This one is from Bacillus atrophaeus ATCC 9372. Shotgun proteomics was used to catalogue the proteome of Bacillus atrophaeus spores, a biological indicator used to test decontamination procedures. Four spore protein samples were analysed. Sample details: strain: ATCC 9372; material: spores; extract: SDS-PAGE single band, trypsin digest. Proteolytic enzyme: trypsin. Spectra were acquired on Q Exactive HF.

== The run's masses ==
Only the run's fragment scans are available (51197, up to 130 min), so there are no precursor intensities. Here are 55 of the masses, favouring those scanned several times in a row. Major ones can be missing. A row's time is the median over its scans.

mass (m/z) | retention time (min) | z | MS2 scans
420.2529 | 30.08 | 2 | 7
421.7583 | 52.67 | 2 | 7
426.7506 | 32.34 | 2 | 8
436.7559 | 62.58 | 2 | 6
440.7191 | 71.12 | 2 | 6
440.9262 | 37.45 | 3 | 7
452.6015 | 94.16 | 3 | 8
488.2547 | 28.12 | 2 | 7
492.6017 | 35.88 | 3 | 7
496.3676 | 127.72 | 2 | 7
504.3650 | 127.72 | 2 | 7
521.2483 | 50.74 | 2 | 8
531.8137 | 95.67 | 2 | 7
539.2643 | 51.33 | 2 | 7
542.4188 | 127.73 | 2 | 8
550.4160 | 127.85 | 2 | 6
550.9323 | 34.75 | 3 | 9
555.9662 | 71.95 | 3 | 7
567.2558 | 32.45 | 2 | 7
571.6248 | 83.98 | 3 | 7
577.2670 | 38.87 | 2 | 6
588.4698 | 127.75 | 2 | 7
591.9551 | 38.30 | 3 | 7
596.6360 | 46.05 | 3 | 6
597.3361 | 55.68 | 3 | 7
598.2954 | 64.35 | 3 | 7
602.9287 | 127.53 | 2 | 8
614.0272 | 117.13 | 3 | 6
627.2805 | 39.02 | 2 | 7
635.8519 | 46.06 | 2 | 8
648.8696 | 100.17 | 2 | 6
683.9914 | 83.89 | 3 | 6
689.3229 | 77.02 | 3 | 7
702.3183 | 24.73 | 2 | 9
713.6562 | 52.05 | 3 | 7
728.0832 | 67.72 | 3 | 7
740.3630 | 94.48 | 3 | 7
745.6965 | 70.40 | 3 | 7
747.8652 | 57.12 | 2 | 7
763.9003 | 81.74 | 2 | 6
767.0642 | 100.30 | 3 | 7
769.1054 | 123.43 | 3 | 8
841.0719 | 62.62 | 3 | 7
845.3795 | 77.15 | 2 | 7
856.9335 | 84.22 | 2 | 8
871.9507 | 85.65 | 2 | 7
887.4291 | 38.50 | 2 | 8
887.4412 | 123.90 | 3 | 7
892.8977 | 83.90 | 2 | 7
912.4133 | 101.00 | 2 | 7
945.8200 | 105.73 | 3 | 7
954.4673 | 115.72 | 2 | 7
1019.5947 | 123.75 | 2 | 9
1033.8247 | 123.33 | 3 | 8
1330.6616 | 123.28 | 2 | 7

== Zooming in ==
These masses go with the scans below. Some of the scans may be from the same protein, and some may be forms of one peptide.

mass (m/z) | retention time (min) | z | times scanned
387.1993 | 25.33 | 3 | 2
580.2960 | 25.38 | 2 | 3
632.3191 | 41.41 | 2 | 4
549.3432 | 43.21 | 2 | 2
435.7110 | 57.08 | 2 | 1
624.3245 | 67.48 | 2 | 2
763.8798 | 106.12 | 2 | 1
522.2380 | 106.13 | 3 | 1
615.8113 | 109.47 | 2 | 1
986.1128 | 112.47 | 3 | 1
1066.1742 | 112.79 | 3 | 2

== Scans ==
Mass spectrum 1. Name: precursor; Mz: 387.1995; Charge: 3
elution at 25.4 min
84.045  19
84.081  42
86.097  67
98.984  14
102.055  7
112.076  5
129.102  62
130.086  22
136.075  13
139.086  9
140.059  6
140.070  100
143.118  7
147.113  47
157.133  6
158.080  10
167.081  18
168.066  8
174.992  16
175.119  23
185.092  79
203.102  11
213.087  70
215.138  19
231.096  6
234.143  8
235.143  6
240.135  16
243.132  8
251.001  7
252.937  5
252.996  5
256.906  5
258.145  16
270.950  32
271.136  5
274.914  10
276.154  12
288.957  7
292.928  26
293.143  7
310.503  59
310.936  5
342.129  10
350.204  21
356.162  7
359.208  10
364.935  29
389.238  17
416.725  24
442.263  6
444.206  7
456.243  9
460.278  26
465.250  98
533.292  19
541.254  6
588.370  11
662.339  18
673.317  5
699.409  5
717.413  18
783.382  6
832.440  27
Leading candidate: ETPDEKALEK
Match confidence: 99%
From: Probable nitronate monooxygenase (BATR1942_13470, A0ABN3ZDC5)
Marked peaks:
84.045  19 "immonium E-H2O"
84.081  42 "immonium K-NH3"
86.097  67 "immonium L/I"
98.984  14 "?"
102.055  7 "a1"
112.076  5 "?"
129.102  62 "y1-H2O"
130.086  22 "y1-NH3"
136.075  13 "?"
139.086  9 "?"
140.059  6 "?"
140.070  100 "?"
143.118  7 "?"
147.113  47 "y1"
157.133  6 "?"
158.080  10 "?"
167.081  18 "?"
168.066  8 "?"
174.992  16 "?"
175.119  23 "?"
185.092  79 "?"
203.102  11 "a2"
213.087  70 "b2-H2O"
215.138  19 "int LE-CO"
231.096  6 "b2"
234.143  8 "?"
235.143  6 "?"
240.135  16 "?"
243.132  8 "int LE"
251.001  7 "?"
252.937  5 "?"
252.996  5 "?"
256.906  5 "?"
258.145  16 "y2-H2O"
270.950  32 "?"
271.136  5 "?"
274.914  10 "?"
276.154  12 "y2"
288.957  7 "?"
292.928  26 "?"
293.143  7 "?"
310.503  59 "y8+++"
310.936  5 "?"
342.129  10 "int PDE"
350.204  21 "y6-H2O++"
356.162  7 "?"
359.208  10 "y6++"
364.935  29 "?"
389.238  17 "y3"
416.725  24 "y7++"
442.263  6 "y4-H2O"
444.206  7 "int DEKA"
456.243  9 "y8-H2O++"
460.278  26 "y4"
465.250  98 "y8++"
533.292  19 "?"
541.254  6 "?"
588.370  11 "y5"
662.339  18 "?"
673.317  5 "?"
699.409  5 "y6-H2O"
717.413  18 "y6"
783.382  6 "?"
832.440  27 "y7"

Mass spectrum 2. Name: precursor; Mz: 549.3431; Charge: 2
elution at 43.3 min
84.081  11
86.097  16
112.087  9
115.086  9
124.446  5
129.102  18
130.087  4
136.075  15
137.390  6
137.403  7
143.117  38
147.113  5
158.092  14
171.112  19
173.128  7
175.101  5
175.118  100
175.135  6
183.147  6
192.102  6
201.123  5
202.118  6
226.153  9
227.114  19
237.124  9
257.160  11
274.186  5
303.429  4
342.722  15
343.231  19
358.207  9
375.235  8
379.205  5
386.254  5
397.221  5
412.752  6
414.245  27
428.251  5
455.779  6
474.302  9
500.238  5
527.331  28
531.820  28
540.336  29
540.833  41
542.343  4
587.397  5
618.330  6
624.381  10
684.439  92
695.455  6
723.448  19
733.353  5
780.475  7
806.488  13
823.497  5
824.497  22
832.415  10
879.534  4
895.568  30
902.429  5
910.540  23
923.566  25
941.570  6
Leading candidate: GLSRPIVTVR
Match confidence: 99%
From: ABC transmembrane type-1 domain-containing protein (BATR1942_03355, A0ABN3Z777)
Marked peaks:
84.081  11 "?"
86.097  16 "immonium L/I"
112.087  9 "immonium R-NH3"
115.086  9 "?"
124.446  5 "?"
129.102  18 "?"
130.087  4 "?"
136.075  15 "?"
137.390  6 "?"
137.403  7 "?"
143.117  38 "a2"
147.113  5 "?"
158.092  14 "y1-NH3"
171.112  19 "b2"
173.128  7 "int LS-CO"
175.101  5 "?"
175.118  100 "y1"
175.135  6 "?"
183.147  6 "?"
192.102  6 "?"
201.123  5 "int LS"
202.118  6 "?"
226.153  9 "?"
227.114  19 "?"
237.124  9 "?"
257.160  11 "y2-NH3"
274.186  5 "y2"
303.429  4 "?"
342.722  15 "y6++"
343.231  19 "?"
358.207  9 "y3-NH3"
375.235  8 "y3"
379.205  5 "?"
386.254  5 "?"
397.221  5 "b4-NH3"
412.752  6 "b8++"
414.245  27 "b4"
428.251  5 "?"
455.779  6 "y8-NH3++"
474.302  9 "y4"
500.238  5 "?"
527.331  28 "?"
531.820  28 "?"
540.336  29 "parent-H2O++"
540.833  41 "parent-NH3++"
542.343  4 "?"
587.397  5 "?"
618.330  6 "?"
624.381  10 "b6"
684.439  92 "y6"
695.455  6 "a7"
723.448  19 "b7"
733.353  5 "?"
780.475  7 "?"
806.488  13 "b8-H2O"
823.497  5 "?"
824.497  22 "b8"
832.415  10 "?"
879.534  4 "?"
895.568  30 "a9"
902.429  5 "?"
910.540  23 "y8-NH3"
923.566  25 "b9"
941.570  6 "?"

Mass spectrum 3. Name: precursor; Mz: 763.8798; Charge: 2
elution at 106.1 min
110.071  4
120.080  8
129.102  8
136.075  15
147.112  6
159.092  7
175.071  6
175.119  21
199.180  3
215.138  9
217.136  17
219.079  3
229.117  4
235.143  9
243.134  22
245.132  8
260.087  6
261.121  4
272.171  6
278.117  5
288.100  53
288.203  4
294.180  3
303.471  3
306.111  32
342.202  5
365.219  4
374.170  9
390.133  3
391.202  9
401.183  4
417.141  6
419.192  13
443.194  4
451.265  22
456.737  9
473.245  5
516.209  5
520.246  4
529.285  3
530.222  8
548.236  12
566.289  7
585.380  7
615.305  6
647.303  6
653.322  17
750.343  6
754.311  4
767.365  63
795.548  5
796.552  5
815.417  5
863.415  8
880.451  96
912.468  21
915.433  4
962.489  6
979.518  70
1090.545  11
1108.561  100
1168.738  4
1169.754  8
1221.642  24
Leading candidate: SSMIEVLNSDYIR
Match confidence: 99%
From: ABC transmembrane type-1 domain-containing protein (BATR1942_03355, A0ABN3Z777)
Marked peaks:
110.071  4 "?"
120.080  8 "?"
129.102  8 "?"
136.075  15 "immonium Y"
147.112  6 "?"
159.092  7 "?"
175.071  6 "b2"
175.119  21 "y1"
199.180  3 "?"
215.138  9 "int IE-CO"
217.136  17 "int MI-CO"
219.079  3 "int SM"
229.117  4 "int EV"
235.143  9 "?"
243.134  22 "int IE"
245.132  8 "int MI"
260.087  6 "?"
261.121  4 "?"
272.171  6 "?"
278.117  5 "a3"
288.100  53 "b3-H2O"
288.203  4 "y2"
294.180  3 "?"
303.471  3 "?"
306.111  32 "b3"
342.202  5 "int IEV"
365.219  4 "?"
374.170  9 "?"
390.133  3 "?"
391.202  9 "a4"
401.183  4 "b4-H2O"
417.141  6 "?"
419.192  13 "b4"
443.194  4 "?"
451.265  22 "y3"
456.737  9 "?"
473.245  5 "int MIEV"
516.209  5 "?"
520.246  4 "a5"
529.285  3 "?"
530.222  8 "b5-H2O"
548.236  12 "b5"
566.289  7 "y4"
585.380  7 "?"
615.305  6 "?"
647.303  6 "b6"
653.322  17 "y5"
750.343  6 "y6-NH3"
754.311  4 "?"
767.365  63 "y6"
795.548  5 "?"
796.552  5 "?"
815.417  5 "?"
863.415  8 "y7-NH3"
880.451  96 "y7"
912.468  21 "?"
915.433  4 "?"
962.489  6 "y8-NH3"
979.518  70 "y8"
1090.545  11 "y9-H2O"
1108.561  100 "y9"
1168.738  4 "?"
1169.754  8 "?"
1221.642  24 "y10"
Probably mixed in: DGSITGC(cam)YFGASGTPGTQAWPR, 3+, precursor 762.68. Ions: b3 (260.09), y2 (272.17), y4 (529.29), y7 (815.42), y8 (912.47)

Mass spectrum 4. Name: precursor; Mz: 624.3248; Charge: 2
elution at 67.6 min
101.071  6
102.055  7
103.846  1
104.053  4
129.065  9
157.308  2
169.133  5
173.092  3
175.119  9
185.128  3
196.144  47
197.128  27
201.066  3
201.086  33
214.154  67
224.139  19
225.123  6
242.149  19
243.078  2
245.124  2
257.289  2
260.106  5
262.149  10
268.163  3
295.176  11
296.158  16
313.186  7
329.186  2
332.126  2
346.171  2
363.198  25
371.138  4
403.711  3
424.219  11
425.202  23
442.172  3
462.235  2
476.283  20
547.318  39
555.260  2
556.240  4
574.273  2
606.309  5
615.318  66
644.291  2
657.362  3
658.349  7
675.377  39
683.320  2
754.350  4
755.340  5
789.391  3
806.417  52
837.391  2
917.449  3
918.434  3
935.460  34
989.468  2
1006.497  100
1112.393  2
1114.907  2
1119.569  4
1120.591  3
Leading candidate: QIAEMQALTSR
Match confidence: 99%
From: Probable nitronate monooxygenase (BATR1942_13470, A0ABN3ZDC5)
Marked peaks:
101.071  6 "a1"
102.055  7 "immonium E"
103.846  1 "?"
104.053  4 "immonium M"
129.065  9 "?"
157.308  2 "?"
169.133  5 "?"
173.092  3 "int AE-CO"
175.119  9 "y1"
185.128  3 "int IA"
196.144  47 "?"
197.128  27 "?"
201.066  3 "?"
201.086  33 "int AE"
214.154  67 "a2"
224.139  19 "b2-H2O"
225.123  6 "b2-NH3"
242.149  19 "b2"
243.078  2 "?"
245.124  2 "y2-NH3"
257.289  2 "?"
260.106  5 "int MQ"
262.149  10 "y2"
268.163  3 "?"
295.176  11 "b3-H2O"
296.158  16 "b3-NH3"
313.186  7 "b3"
329.186  2 "y6-H2O++"
332.126  2 "int AEM"
346.171  2 "y3-NH3"
363.198  25 "y3"
371.138  4 "?"
403.711  3 "y7++"
424.219  11 "b4-H2O"
425.202  23 "b4-NH3"
442.172  3 "?"
462.235  2 "?"
476.283  20 "y4"
547.318  39 "y5"
555.260  2 "b5-H2O"
556.240  4 "b5-NH3"
574.273  2 "?"
606.309  5 "?"
615.318  66 "parent-H2O++"
644.291  2 "?"
657.362  3 "y6-H2O"
658.349  7 "y6-NH3"
675.377  39 "y6"
683.320  2 "b6-H2O"
754.350  4 "b7-H2O"
755.340  5 "b7-NH3"
789.391  3 "y7-NH3"
806.417  52 "y7"
837.391  2 "?"
917.449  3 "y8-H2O"
918.434  3 "y8-NH3"
935.460  34 "y8"
989.468  2 "y9-NH3"
1006.497  100 "y9"
1112.393  2 "?"
1114.907  2 "?"
1119.569  4 "?"
1120.591  3 "?"

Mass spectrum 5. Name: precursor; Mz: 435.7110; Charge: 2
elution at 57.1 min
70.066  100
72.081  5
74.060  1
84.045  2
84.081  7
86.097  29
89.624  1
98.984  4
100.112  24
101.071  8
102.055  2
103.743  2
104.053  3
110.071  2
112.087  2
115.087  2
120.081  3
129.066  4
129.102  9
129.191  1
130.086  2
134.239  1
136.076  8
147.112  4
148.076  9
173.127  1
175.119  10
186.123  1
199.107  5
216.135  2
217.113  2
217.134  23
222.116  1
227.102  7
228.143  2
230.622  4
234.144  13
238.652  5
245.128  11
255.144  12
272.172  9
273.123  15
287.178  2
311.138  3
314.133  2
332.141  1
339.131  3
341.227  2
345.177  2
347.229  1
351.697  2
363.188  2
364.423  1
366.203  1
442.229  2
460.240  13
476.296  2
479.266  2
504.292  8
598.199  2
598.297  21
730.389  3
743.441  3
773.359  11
Leading candidate: unknown
Part of the spectrum fits: ARLYPELPESK, 3+, precursor 434.91. Ions: y1 (147.11), b2 (228.14), y2 (234.14), b3 (341.23), y3 (363.19), y4 (460.24), b4 (504.29), b6 (730.39)

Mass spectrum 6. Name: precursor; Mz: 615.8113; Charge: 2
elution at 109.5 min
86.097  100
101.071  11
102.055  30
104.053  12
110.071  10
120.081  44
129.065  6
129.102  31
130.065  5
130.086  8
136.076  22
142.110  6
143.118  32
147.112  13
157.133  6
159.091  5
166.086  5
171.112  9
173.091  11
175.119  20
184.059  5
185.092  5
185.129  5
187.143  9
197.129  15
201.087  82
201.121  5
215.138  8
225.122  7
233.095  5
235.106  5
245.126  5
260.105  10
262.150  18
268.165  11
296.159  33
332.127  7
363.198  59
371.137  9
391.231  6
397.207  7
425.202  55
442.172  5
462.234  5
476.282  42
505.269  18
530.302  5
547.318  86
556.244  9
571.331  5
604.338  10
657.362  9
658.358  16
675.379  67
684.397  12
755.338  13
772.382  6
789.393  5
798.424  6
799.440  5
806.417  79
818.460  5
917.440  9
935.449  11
Compared with scan 4, the neutral mass is about 17.03 Da lighter. Shared peaks include scan 4's y1, y2, y3, y4, y5, y6, y7 and y8. Moved by the same mass: scan 4's b2 to 225.12, b3 to 296.16.
Leading candidate: (pyro)-QIAEMQALTSR
Match confidence: 99%
From: Probable nitronate monooxygenase (BATR1942_13470, A0ABN3ZDC5)
Marked peaks:
86.097  100 "immonium L/I"
101.071  11 "immonium Q"
102.055  30 "immonium E"
104.053  12 "immonium M"
110.071  10 "?"
120.081  44 "?"
129.065  6 "?"
129.102  31 "?"
130.065  5 "?"
130.086  8 "?"
136.076  22 "?"
142.110  6 "?"
143.118  32 "?"
147.112  13 "?"
157.133  6 "int IA-CO"
159.091  5 "?"
166.086  5 "?"
171.112  9 "?"
173.091  11 "int AE-CO"
175.119  20 "y1"
184.059  5 "?"
185.092  5 "?"
185.129  5 "int IA"
187.143  9 "int LT-CO"
197.129  15 "a2"
201.087  82 "int AE"
201.121  5 "?"
215.138  8 "int LT"
225.122  7 "b2"
233.095  5 "?"
235.106  5 "?"
245.126  5 "y2-NH3"
260.105  10 "int MQ"
262.150  18 "y2"
268.165  11 "a3"
296.159  33 "b3"
332.127  7 "int AEM"
363.198  59 "y3"
371.137  9 "?"
391.231  6 "?"
397.207  7 "a4"
425.202  55 "b4"
442.172  5 "?"
462.234  5 "?"
476.282  42 "y4"
505.269  18 "?"
530.302  5 "?"
547.318  86 "y5"
556.244  9 "b5"
571.331  5 "?"
604.338  10 "?"
657.362  9 "y6-H2O"
658.358  16 "y6-NH3"
675.379  67 "y6"
684.397  12 "?"
755.338  13 "b7"
772.382  6 "?"
789.393  5 "y7-NH3"
798.424  6 "?"
799.440  5 "?"
806.417  79 "y7"
818.460  5 "?"
917.440  9 "y8-H2O"
935.449  11 "y8"

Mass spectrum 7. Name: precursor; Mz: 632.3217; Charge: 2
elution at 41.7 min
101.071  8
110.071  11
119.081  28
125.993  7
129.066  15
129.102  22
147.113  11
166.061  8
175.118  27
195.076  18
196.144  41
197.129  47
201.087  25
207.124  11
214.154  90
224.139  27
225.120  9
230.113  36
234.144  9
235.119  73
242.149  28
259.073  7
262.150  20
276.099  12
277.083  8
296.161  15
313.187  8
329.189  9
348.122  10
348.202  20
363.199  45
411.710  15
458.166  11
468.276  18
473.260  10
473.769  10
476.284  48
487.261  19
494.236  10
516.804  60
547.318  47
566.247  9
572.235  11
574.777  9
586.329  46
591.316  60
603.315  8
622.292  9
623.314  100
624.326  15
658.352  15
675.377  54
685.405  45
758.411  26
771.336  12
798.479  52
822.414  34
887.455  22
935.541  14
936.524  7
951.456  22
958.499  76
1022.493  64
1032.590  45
Relative to scan 4, the neutral mass is about 15.99 Da heavier. Shared peaks include scan 4's b2, b3, y1, y2, y3, y4, y5 and y6. Shifted by that mass, divided by the ion's charge: scan 4's y7 to 822.41, y7++ to 411.71, y8 to 951.46, y9 to 1022.49.
Leading candidate: QIAEM(ox)QALTSR
Match confidence: 99%
From: Probable nitronate monooxygenase (BATR1942_13470, A0ABN3ZDC5)
Marked peaks:
101.071  8 "a1"
110.071  11 "?"
119.081  28 "?"
125.993  7 "?"
129.066  15 "?"
129.102  22 "?"
147.113  11 "?"
166.061  8 "?"
175.118  27 "y1"
195.076  18 "?"
196.144  41 "?"
197.129  47 "?"
201.087  25 "int AE"
207.124  11 "?"
214.154  90 "a2"
224.139  27 "b2-H2O"
225.120  9 "b2-NH3"
230.113  36 "?"
234.144  9 "?"
235.119  73 "?"
242.149  28 "b2"
259.073  7 "int EM(ox)-H2O"
262.150  20 "y2"
276.099  12 "int M(ox)Q"
277.083  8 "int EM(ox)"
296.161  15 "b3-NH3"
313.187  8 "b3"
329.189  9 "y6-H2O++"
348.122  10 "int AEM(ox)"
348.202  20 "?"
363.199  45 "y3"
411.710  15 "y7++"
458.166  11 "?"
468.276  18 "?"
473.260  10 "?"
473.769  10 "?"
476.284  48 "y4"
487.261  19 "?"
494.236  10 "?"
516.804  60 "?"
547.318  47 "y5"
566.247  9 "?"
572.235  11 "b5-NH3"
574.777  9 "?"
586.329  46 "?"
591.316  60 "?"
603.315  8 "?"
622.292  9 "?"
623.314  100 "parent-H2O++"
624.326  15 "?"
658.352  15 "y6-NH3"
675.377  54 "y6"
685.405  45 "?"
758.411  26 "y7-CH4SO"
771.336  12 "b7-NH3"
798.479  52 "?"
822.414  34 "y7"
887.455  22 "y8-CH4SO"
935.541  14 "?"
936.524  7 "?"
951.456  22 "y8"
958.499  76 "y9-CH4SO"
1022.493  64 "y9"
1032.590  45 "?"
Probably mixed in: TQPHLVVGTPGR, 2+, precursor 631.35. Ions: b2 (230.11), y5 (487.26), y6 (586.33), y8 (798.48), y9 (935.54), y10 (1032.59)

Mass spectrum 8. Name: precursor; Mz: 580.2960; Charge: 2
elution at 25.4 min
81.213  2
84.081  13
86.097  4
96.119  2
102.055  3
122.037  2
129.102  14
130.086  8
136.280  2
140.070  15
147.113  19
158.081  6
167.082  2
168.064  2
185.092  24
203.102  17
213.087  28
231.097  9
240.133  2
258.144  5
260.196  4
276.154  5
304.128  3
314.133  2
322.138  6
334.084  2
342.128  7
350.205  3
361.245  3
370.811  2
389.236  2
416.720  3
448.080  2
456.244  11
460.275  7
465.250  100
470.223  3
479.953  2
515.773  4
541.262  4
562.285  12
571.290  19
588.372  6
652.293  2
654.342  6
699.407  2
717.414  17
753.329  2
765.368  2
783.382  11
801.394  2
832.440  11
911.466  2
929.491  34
Same neutral mass as scan 1, in a different charge state and at about the same time. The peaks in common include scan 1's y2, y3, y4, y5, y6, y7, y7++ and y8++.
Leading candidate: ETPDEKALEK
Match confidence: 99%
From: Probable nitronate monooxygenase (BATR1942_13470, A0ABN3ZDC5)
Marked peaks:
81.213  2 "?"
84.081  13 "immonium K-NH3"
86.097  4 "immonium L/I"
96.119  2 "?"
102.055  3 "a1"
122.037  2 "?"
129.102  14 "y1-H2O"
130.086  8 "y1-NH3"
136.280  2 "?"
140.070  15 "?"
147.113  19 "y1"
158.081  6 "?"
167.082  2 "?"
168.064  2 "?"
185.092  24 "?"
203.102  17 "a2"
213.087  28 "b2-H2O"
231.097  9 "b2"
240.133  2 "?"
258.144  5 "y2-H2O"
260.196  4 "?"
276.154  5 "y2"
304.128  3 "?"
314.133  2 "int TPD"
322.138  6 "?"
334.084  2 "?"
342.128  7 "int PDE"
350.205  3 "y6-H2O++"
361.245  3 "?"
370.811  2 "?"
389.236  2 "y3"
416.720  3 "y7++"
448.080  2 "?"
456.244  11 "y8-H2O++"
460.275  7 "y4"
465.250  100 "y8++"
470.223  3 "int PDEK"
479.953  2 "?"
515.773  4 "y9++"
541.262  4 "int PDEKA"
562.285  12 "?"
571.290  19 "parent-H2O++"
588.372  6 "y5"
652.293  2 "?"
654.342  6 "int PDEKAL"
699.407  2 "y6-H2O"
717.414  17 "y6"
753.329  2 "?"
765.368  2 "?"
783.382  11 "?"
801.394  2 "?"
832.440  11 "y7"
911.466  2 "?"
929.491  34 "y8"

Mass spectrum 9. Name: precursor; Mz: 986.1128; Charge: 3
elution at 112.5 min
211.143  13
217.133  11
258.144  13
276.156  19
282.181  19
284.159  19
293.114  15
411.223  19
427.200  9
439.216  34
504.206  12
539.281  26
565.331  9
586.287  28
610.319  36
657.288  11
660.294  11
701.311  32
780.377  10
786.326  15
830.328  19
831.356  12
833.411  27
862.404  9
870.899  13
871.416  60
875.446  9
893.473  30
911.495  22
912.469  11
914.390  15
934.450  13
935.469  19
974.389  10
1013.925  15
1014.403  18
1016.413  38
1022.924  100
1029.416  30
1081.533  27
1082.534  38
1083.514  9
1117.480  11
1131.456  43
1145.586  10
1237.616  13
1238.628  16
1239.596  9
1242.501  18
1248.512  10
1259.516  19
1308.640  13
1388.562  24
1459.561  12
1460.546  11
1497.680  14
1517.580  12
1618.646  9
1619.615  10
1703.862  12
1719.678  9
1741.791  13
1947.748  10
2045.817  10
Leading candidate: TSIPLAEQAPPMTTEEQDWEDFYEK selected as M+1
Match confidence: 98%
From: Probable nitronate monooxygenase (BATR1942_13470, A0ABN3ZDC5)
Marked peaks:
211.143  13 "?"
217.133  11 "?"
258.144  13 "y2-H2O"
276.156  19 "y2"
282.181  19 "int PLA"
284.159  19 "b3-H2O"
293.114  15 "?"
411.223  19 "int PLAE"
427.200  9 "int PPMT"
439.216  34 "y3"
504.206  12 "?"
539.281  26 "int PLAEQ"
565.331  9 "b6-H2O"
586.287  28 "y4"
610.319  36 "int PLAEQA"
657.288  11 "int PPMTTE"
660.294  11 "?"
701.311  32 "y5"
780.377  10 "?"
786.326  15 "?"
830.328  19 "?"
831.356  12 "?"
833.411  27 "?"
862.404  9 "?"
870.899  13 "?"
871.416  60 "?"
875.446  9 "?"
893.473  30 "b9-H2O"
911.495  22 "b9"
912.469  11 "?"
914.390  15 "?"
934.450  13 "?"
935.469  19 "?"
974.389  10 "y15++"
1013.925  15 "y16-H2O++"
1014.403  18 "y16-NH3++"
1016.413  38 "?"
1022.924  100 "y16++"
1029.416  30 "?"
1081.533  27 "?"
1082.534  38 "?"
1083.514  9 "?"
1117.480  11 "?"
1131.456  43 "y8"
1145.586  10 "?"
1237.616  13 "?"
1238.628  16 "?"
1239.596  9 "?"
1242.501  18 "y9-NH3"
1248.512  10 "?"
1259.516  19 "y9"
1308.640  13 "?"
1388.562  24 "y10"
1459.561  12 "?"
1460.546  11 "?"
1497.680  14 "?"
1517.580  12 "y11"
1618.646  9 "y12"
1619.615  10 "?"
1703.862  12 "?"
1719.678  9 "y13"
1741.791  13 "?"
1947.748  10 "?"
2045.817  10 "?"

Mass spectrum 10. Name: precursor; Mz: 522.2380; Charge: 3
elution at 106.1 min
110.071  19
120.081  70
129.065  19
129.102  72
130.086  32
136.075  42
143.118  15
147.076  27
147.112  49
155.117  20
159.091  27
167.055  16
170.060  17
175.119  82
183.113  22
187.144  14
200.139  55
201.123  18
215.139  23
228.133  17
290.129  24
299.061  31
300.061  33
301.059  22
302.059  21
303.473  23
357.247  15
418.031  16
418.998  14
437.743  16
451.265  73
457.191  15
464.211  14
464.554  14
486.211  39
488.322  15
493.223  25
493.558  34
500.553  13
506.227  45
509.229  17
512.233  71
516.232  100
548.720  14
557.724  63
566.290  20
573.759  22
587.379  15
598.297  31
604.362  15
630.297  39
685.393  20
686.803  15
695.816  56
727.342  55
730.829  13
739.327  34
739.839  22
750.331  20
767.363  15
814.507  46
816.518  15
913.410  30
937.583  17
Against scan 3, the neutral mass is about 37.95 Da heavier. Recurring here: that scan's y1, y3, y4 and y6.
Leading candidate: SSMIEVLNSDYIR with a calcium ion in place of two protons (+37.947 Da) (unlocalised)
Match confidence: 90%
From: ABC transmembrane type-1 domain-containing protein (BATR1942_03355, A0ABN3Z777)
Marked peaks:
110.071  19 "?"
120.081  70 "?"
129.065  19 "?"
129.102  72 "?"
130.086  32 "?"
136.075  42 "immonium Y"
143.118  15 "?"
147.076  27 "a2"
147.112  49 "?"
155.117  20 "?"
159.091  27 "?"
167.055  16 "?"
170.060  17 "?"
175.119  82 "y1"
183.113  22 "?"
187.144  14 "?"
200.139  55 "?"
201.123  18 "?"
215.139  23 "?"
228.133  17 "?"
290.129  24 "?"
299.061  31 "?"
300.061  33 "?"
301.059  22 "?"
302.059  21 "?"
303.473  23 "?"
357.247  15 "?"
418.031  16 "?"
418.998  14 "?"
437.743  16 "?"
451.265  73 "y3"
457.191  15 "?"
464.211  14 "y11+++"
464.554  14 "?"
486.211  39 "?"
488.322  15 "?"
493.223  25 "y12+++"
493.558  34 "y12+++ 13C"
500.553  13 "?"
506.227  45 "?"
509.229  17 "?"
512.233  71 "?"
516.232  100 "parent-H2O+++"
548.720  14 "?"
557.724  63 "?"
566.290  20 "y4"
573.759  22 "y9++"
587.379  15 "?"
598.297  31 "?"
604.362  15 "?"
630.297  39 "y10++"
685.393  20 "?"
686.803  15 "y11-H2O++"
695.816  56 "y11++"
727.342  55 "?"
730.829  13 "y12-NH3++"
739.327  34 "y12++"
739.839  22 "?"
750.331  20 "y6-NH3"
767.363  15 "y6"
814.507  46 "?"
816.518  15 "?"
913.410  30 "?"
937.583  17 "?"

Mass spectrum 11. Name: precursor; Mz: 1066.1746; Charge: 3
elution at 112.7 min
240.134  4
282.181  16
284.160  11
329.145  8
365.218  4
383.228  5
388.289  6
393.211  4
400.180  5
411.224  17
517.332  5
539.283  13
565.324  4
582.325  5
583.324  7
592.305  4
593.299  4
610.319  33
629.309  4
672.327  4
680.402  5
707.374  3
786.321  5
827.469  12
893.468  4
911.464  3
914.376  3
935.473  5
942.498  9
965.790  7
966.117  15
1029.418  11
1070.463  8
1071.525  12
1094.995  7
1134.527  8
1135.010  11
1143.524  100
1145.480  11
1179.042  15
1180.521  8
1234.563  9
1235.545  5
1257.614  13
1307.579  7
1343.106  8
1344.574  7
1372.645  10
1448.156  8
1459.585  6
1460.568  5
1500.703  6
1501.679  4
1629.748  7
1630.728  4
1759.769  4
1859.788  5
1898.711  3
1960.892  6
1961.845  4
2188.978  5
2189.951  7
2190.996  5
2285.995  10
Leading candidate: TSIPLAEQAPPMTTEEQDWEDFYEKIK
Match confidence: 99%
From: Probable nitronate monooxygenase (BATR1942_13470, A0ABN3ZDC5)
Marked peaks:
240.134  4 "?"
282.181  16 "int PLA"
284.160  11 "b3-H2O"
329.145  8 "int AEQ"
365.218  4 "?"
383.228  5 "?"
388.289  6 "y3"
393.211  4 "?"
400.180  5 "int AEQA"
411.224  17 "int PLAE"
517.332  5 "y4"
539.283  13 "int PLAEQ"
565.324  4 "b6-H2O"
582.325  5 "?"
583.324  7 "?"
592.305  4 "?"
593.299  4 "?"
610.319  33 "int PLAEQA"
629.309  4 "y9++"
672.327  4 "?"
680.402  5 "y5"
707.374  3 "?"
786.321  5 "?"
827.469  12 "y6"
893.468  4 "b9-H2O"
911.464  3 "?"
914.376  3 "?"
935.473  5 "?"
942.498  9 "y7"
965.790  7 "y24+++"
966.117  15 "y24+++ 13C"
1029.418  11 "?"
1070.463  8 "?"
1071.525  12 "y8"
1094.995  7 "y17++"
1134.527  8 "y18-H2O++"
1135.010  11 "y18-NH3++"
1143.524  100 "y18++"
1145.480  11 "?"
1179.042  15 "y19++"
1180.521  8 "?"
1234.563  9 "y20-NH3++"
1235.545  5 "?"
1257.614  13 "y9"
1307.579  7 "y21++"
1343.106  8 "y22++"
1344.574  7 "?"
1372.645  10 "y10"
1448.156  8 "y24++"
1459.585  6 "?"
1460.568  5 "?"
1500.703  6 "y11"
1501.679  4 "?"
1629.748  7 "y12"
1630.728  4 "?"
1759.769  4 "?"
1859.788  5 "?"
1898.711  3 "?"
1960.892  6 "y15"
1961.845  4 "?"
2188.978  5 "y17"
2189.951  7 "?"
2190.996  5 "?"
2285.995  10 "y18"

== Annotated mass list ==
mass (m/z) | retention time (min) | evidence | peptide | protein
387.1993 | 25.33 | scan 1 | ETPDEKALEK | Probable nitronate monooxygenase (A0ABN3ZDC5)
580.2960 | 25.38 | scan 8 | ETPDEKALEK | Probable nitronate monooxygenase (A0ABN3ZDC5)
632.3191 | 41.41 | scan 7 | QIAEM(ox)QALTSR | Probable nitronate monooxygenase (A0ABN3ZDC5)
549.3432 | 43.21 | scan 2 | GLSRPIVTVR | ABC transmembrane type-1 domain-containing protein (A0ABN3Z777)
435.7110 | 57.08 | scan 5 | not assigned | -
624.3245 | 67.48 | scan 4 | QIAEMQALTSR | Probable nitronate monooxygenase (A0ABN3ZDC5)
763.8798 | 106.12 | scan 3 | SSMIEVLNSDYIR | ABC transmembrane type-1 domain-containing protein (A0ABN3Z777)
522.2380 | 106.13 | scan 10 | SSMIEVLNSDYIR, carrying a calcium ion in place of two protons (+37.947 Da) at an undetermined site | ABC transmembrane type-1 domain-containing protein (A0ABN3Z777)
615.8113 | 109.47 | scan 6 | (pyro)-QIAEMQALTSR | Probable nitronate monooxygenase (A0ABN3ZDC5)
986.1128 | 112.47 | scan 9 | TSIPLAEQAPPMTTEEQDWEDFYEK selected as M+1 | Probable nitronate monooxygenase (A0ABN3ZDC5)
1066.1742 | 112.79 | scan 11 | TSIPLAEQAPPMTTEEQDWEDFYEKIK | Probable nitronate monooxygenase (A0ABN3ZDC5)

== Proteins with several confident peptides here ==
- Scans 1, 4, 6, 7, 8, 9 and 11: 4 peptides of Probable nitronate monooxygenase (BATR1942_13470, A0ABN3ZDC5). These scans cover residues 54-64, 77-86 and 89-115 of its 341 residues.
- Scans 2, 3 and 10: 2 peptides of ABC transmembrane type-1 domain-containing protein (BATR1942_03355, A0ABN3Z777). These scans cover residues 193-205 and 211-220 of its 311 residues.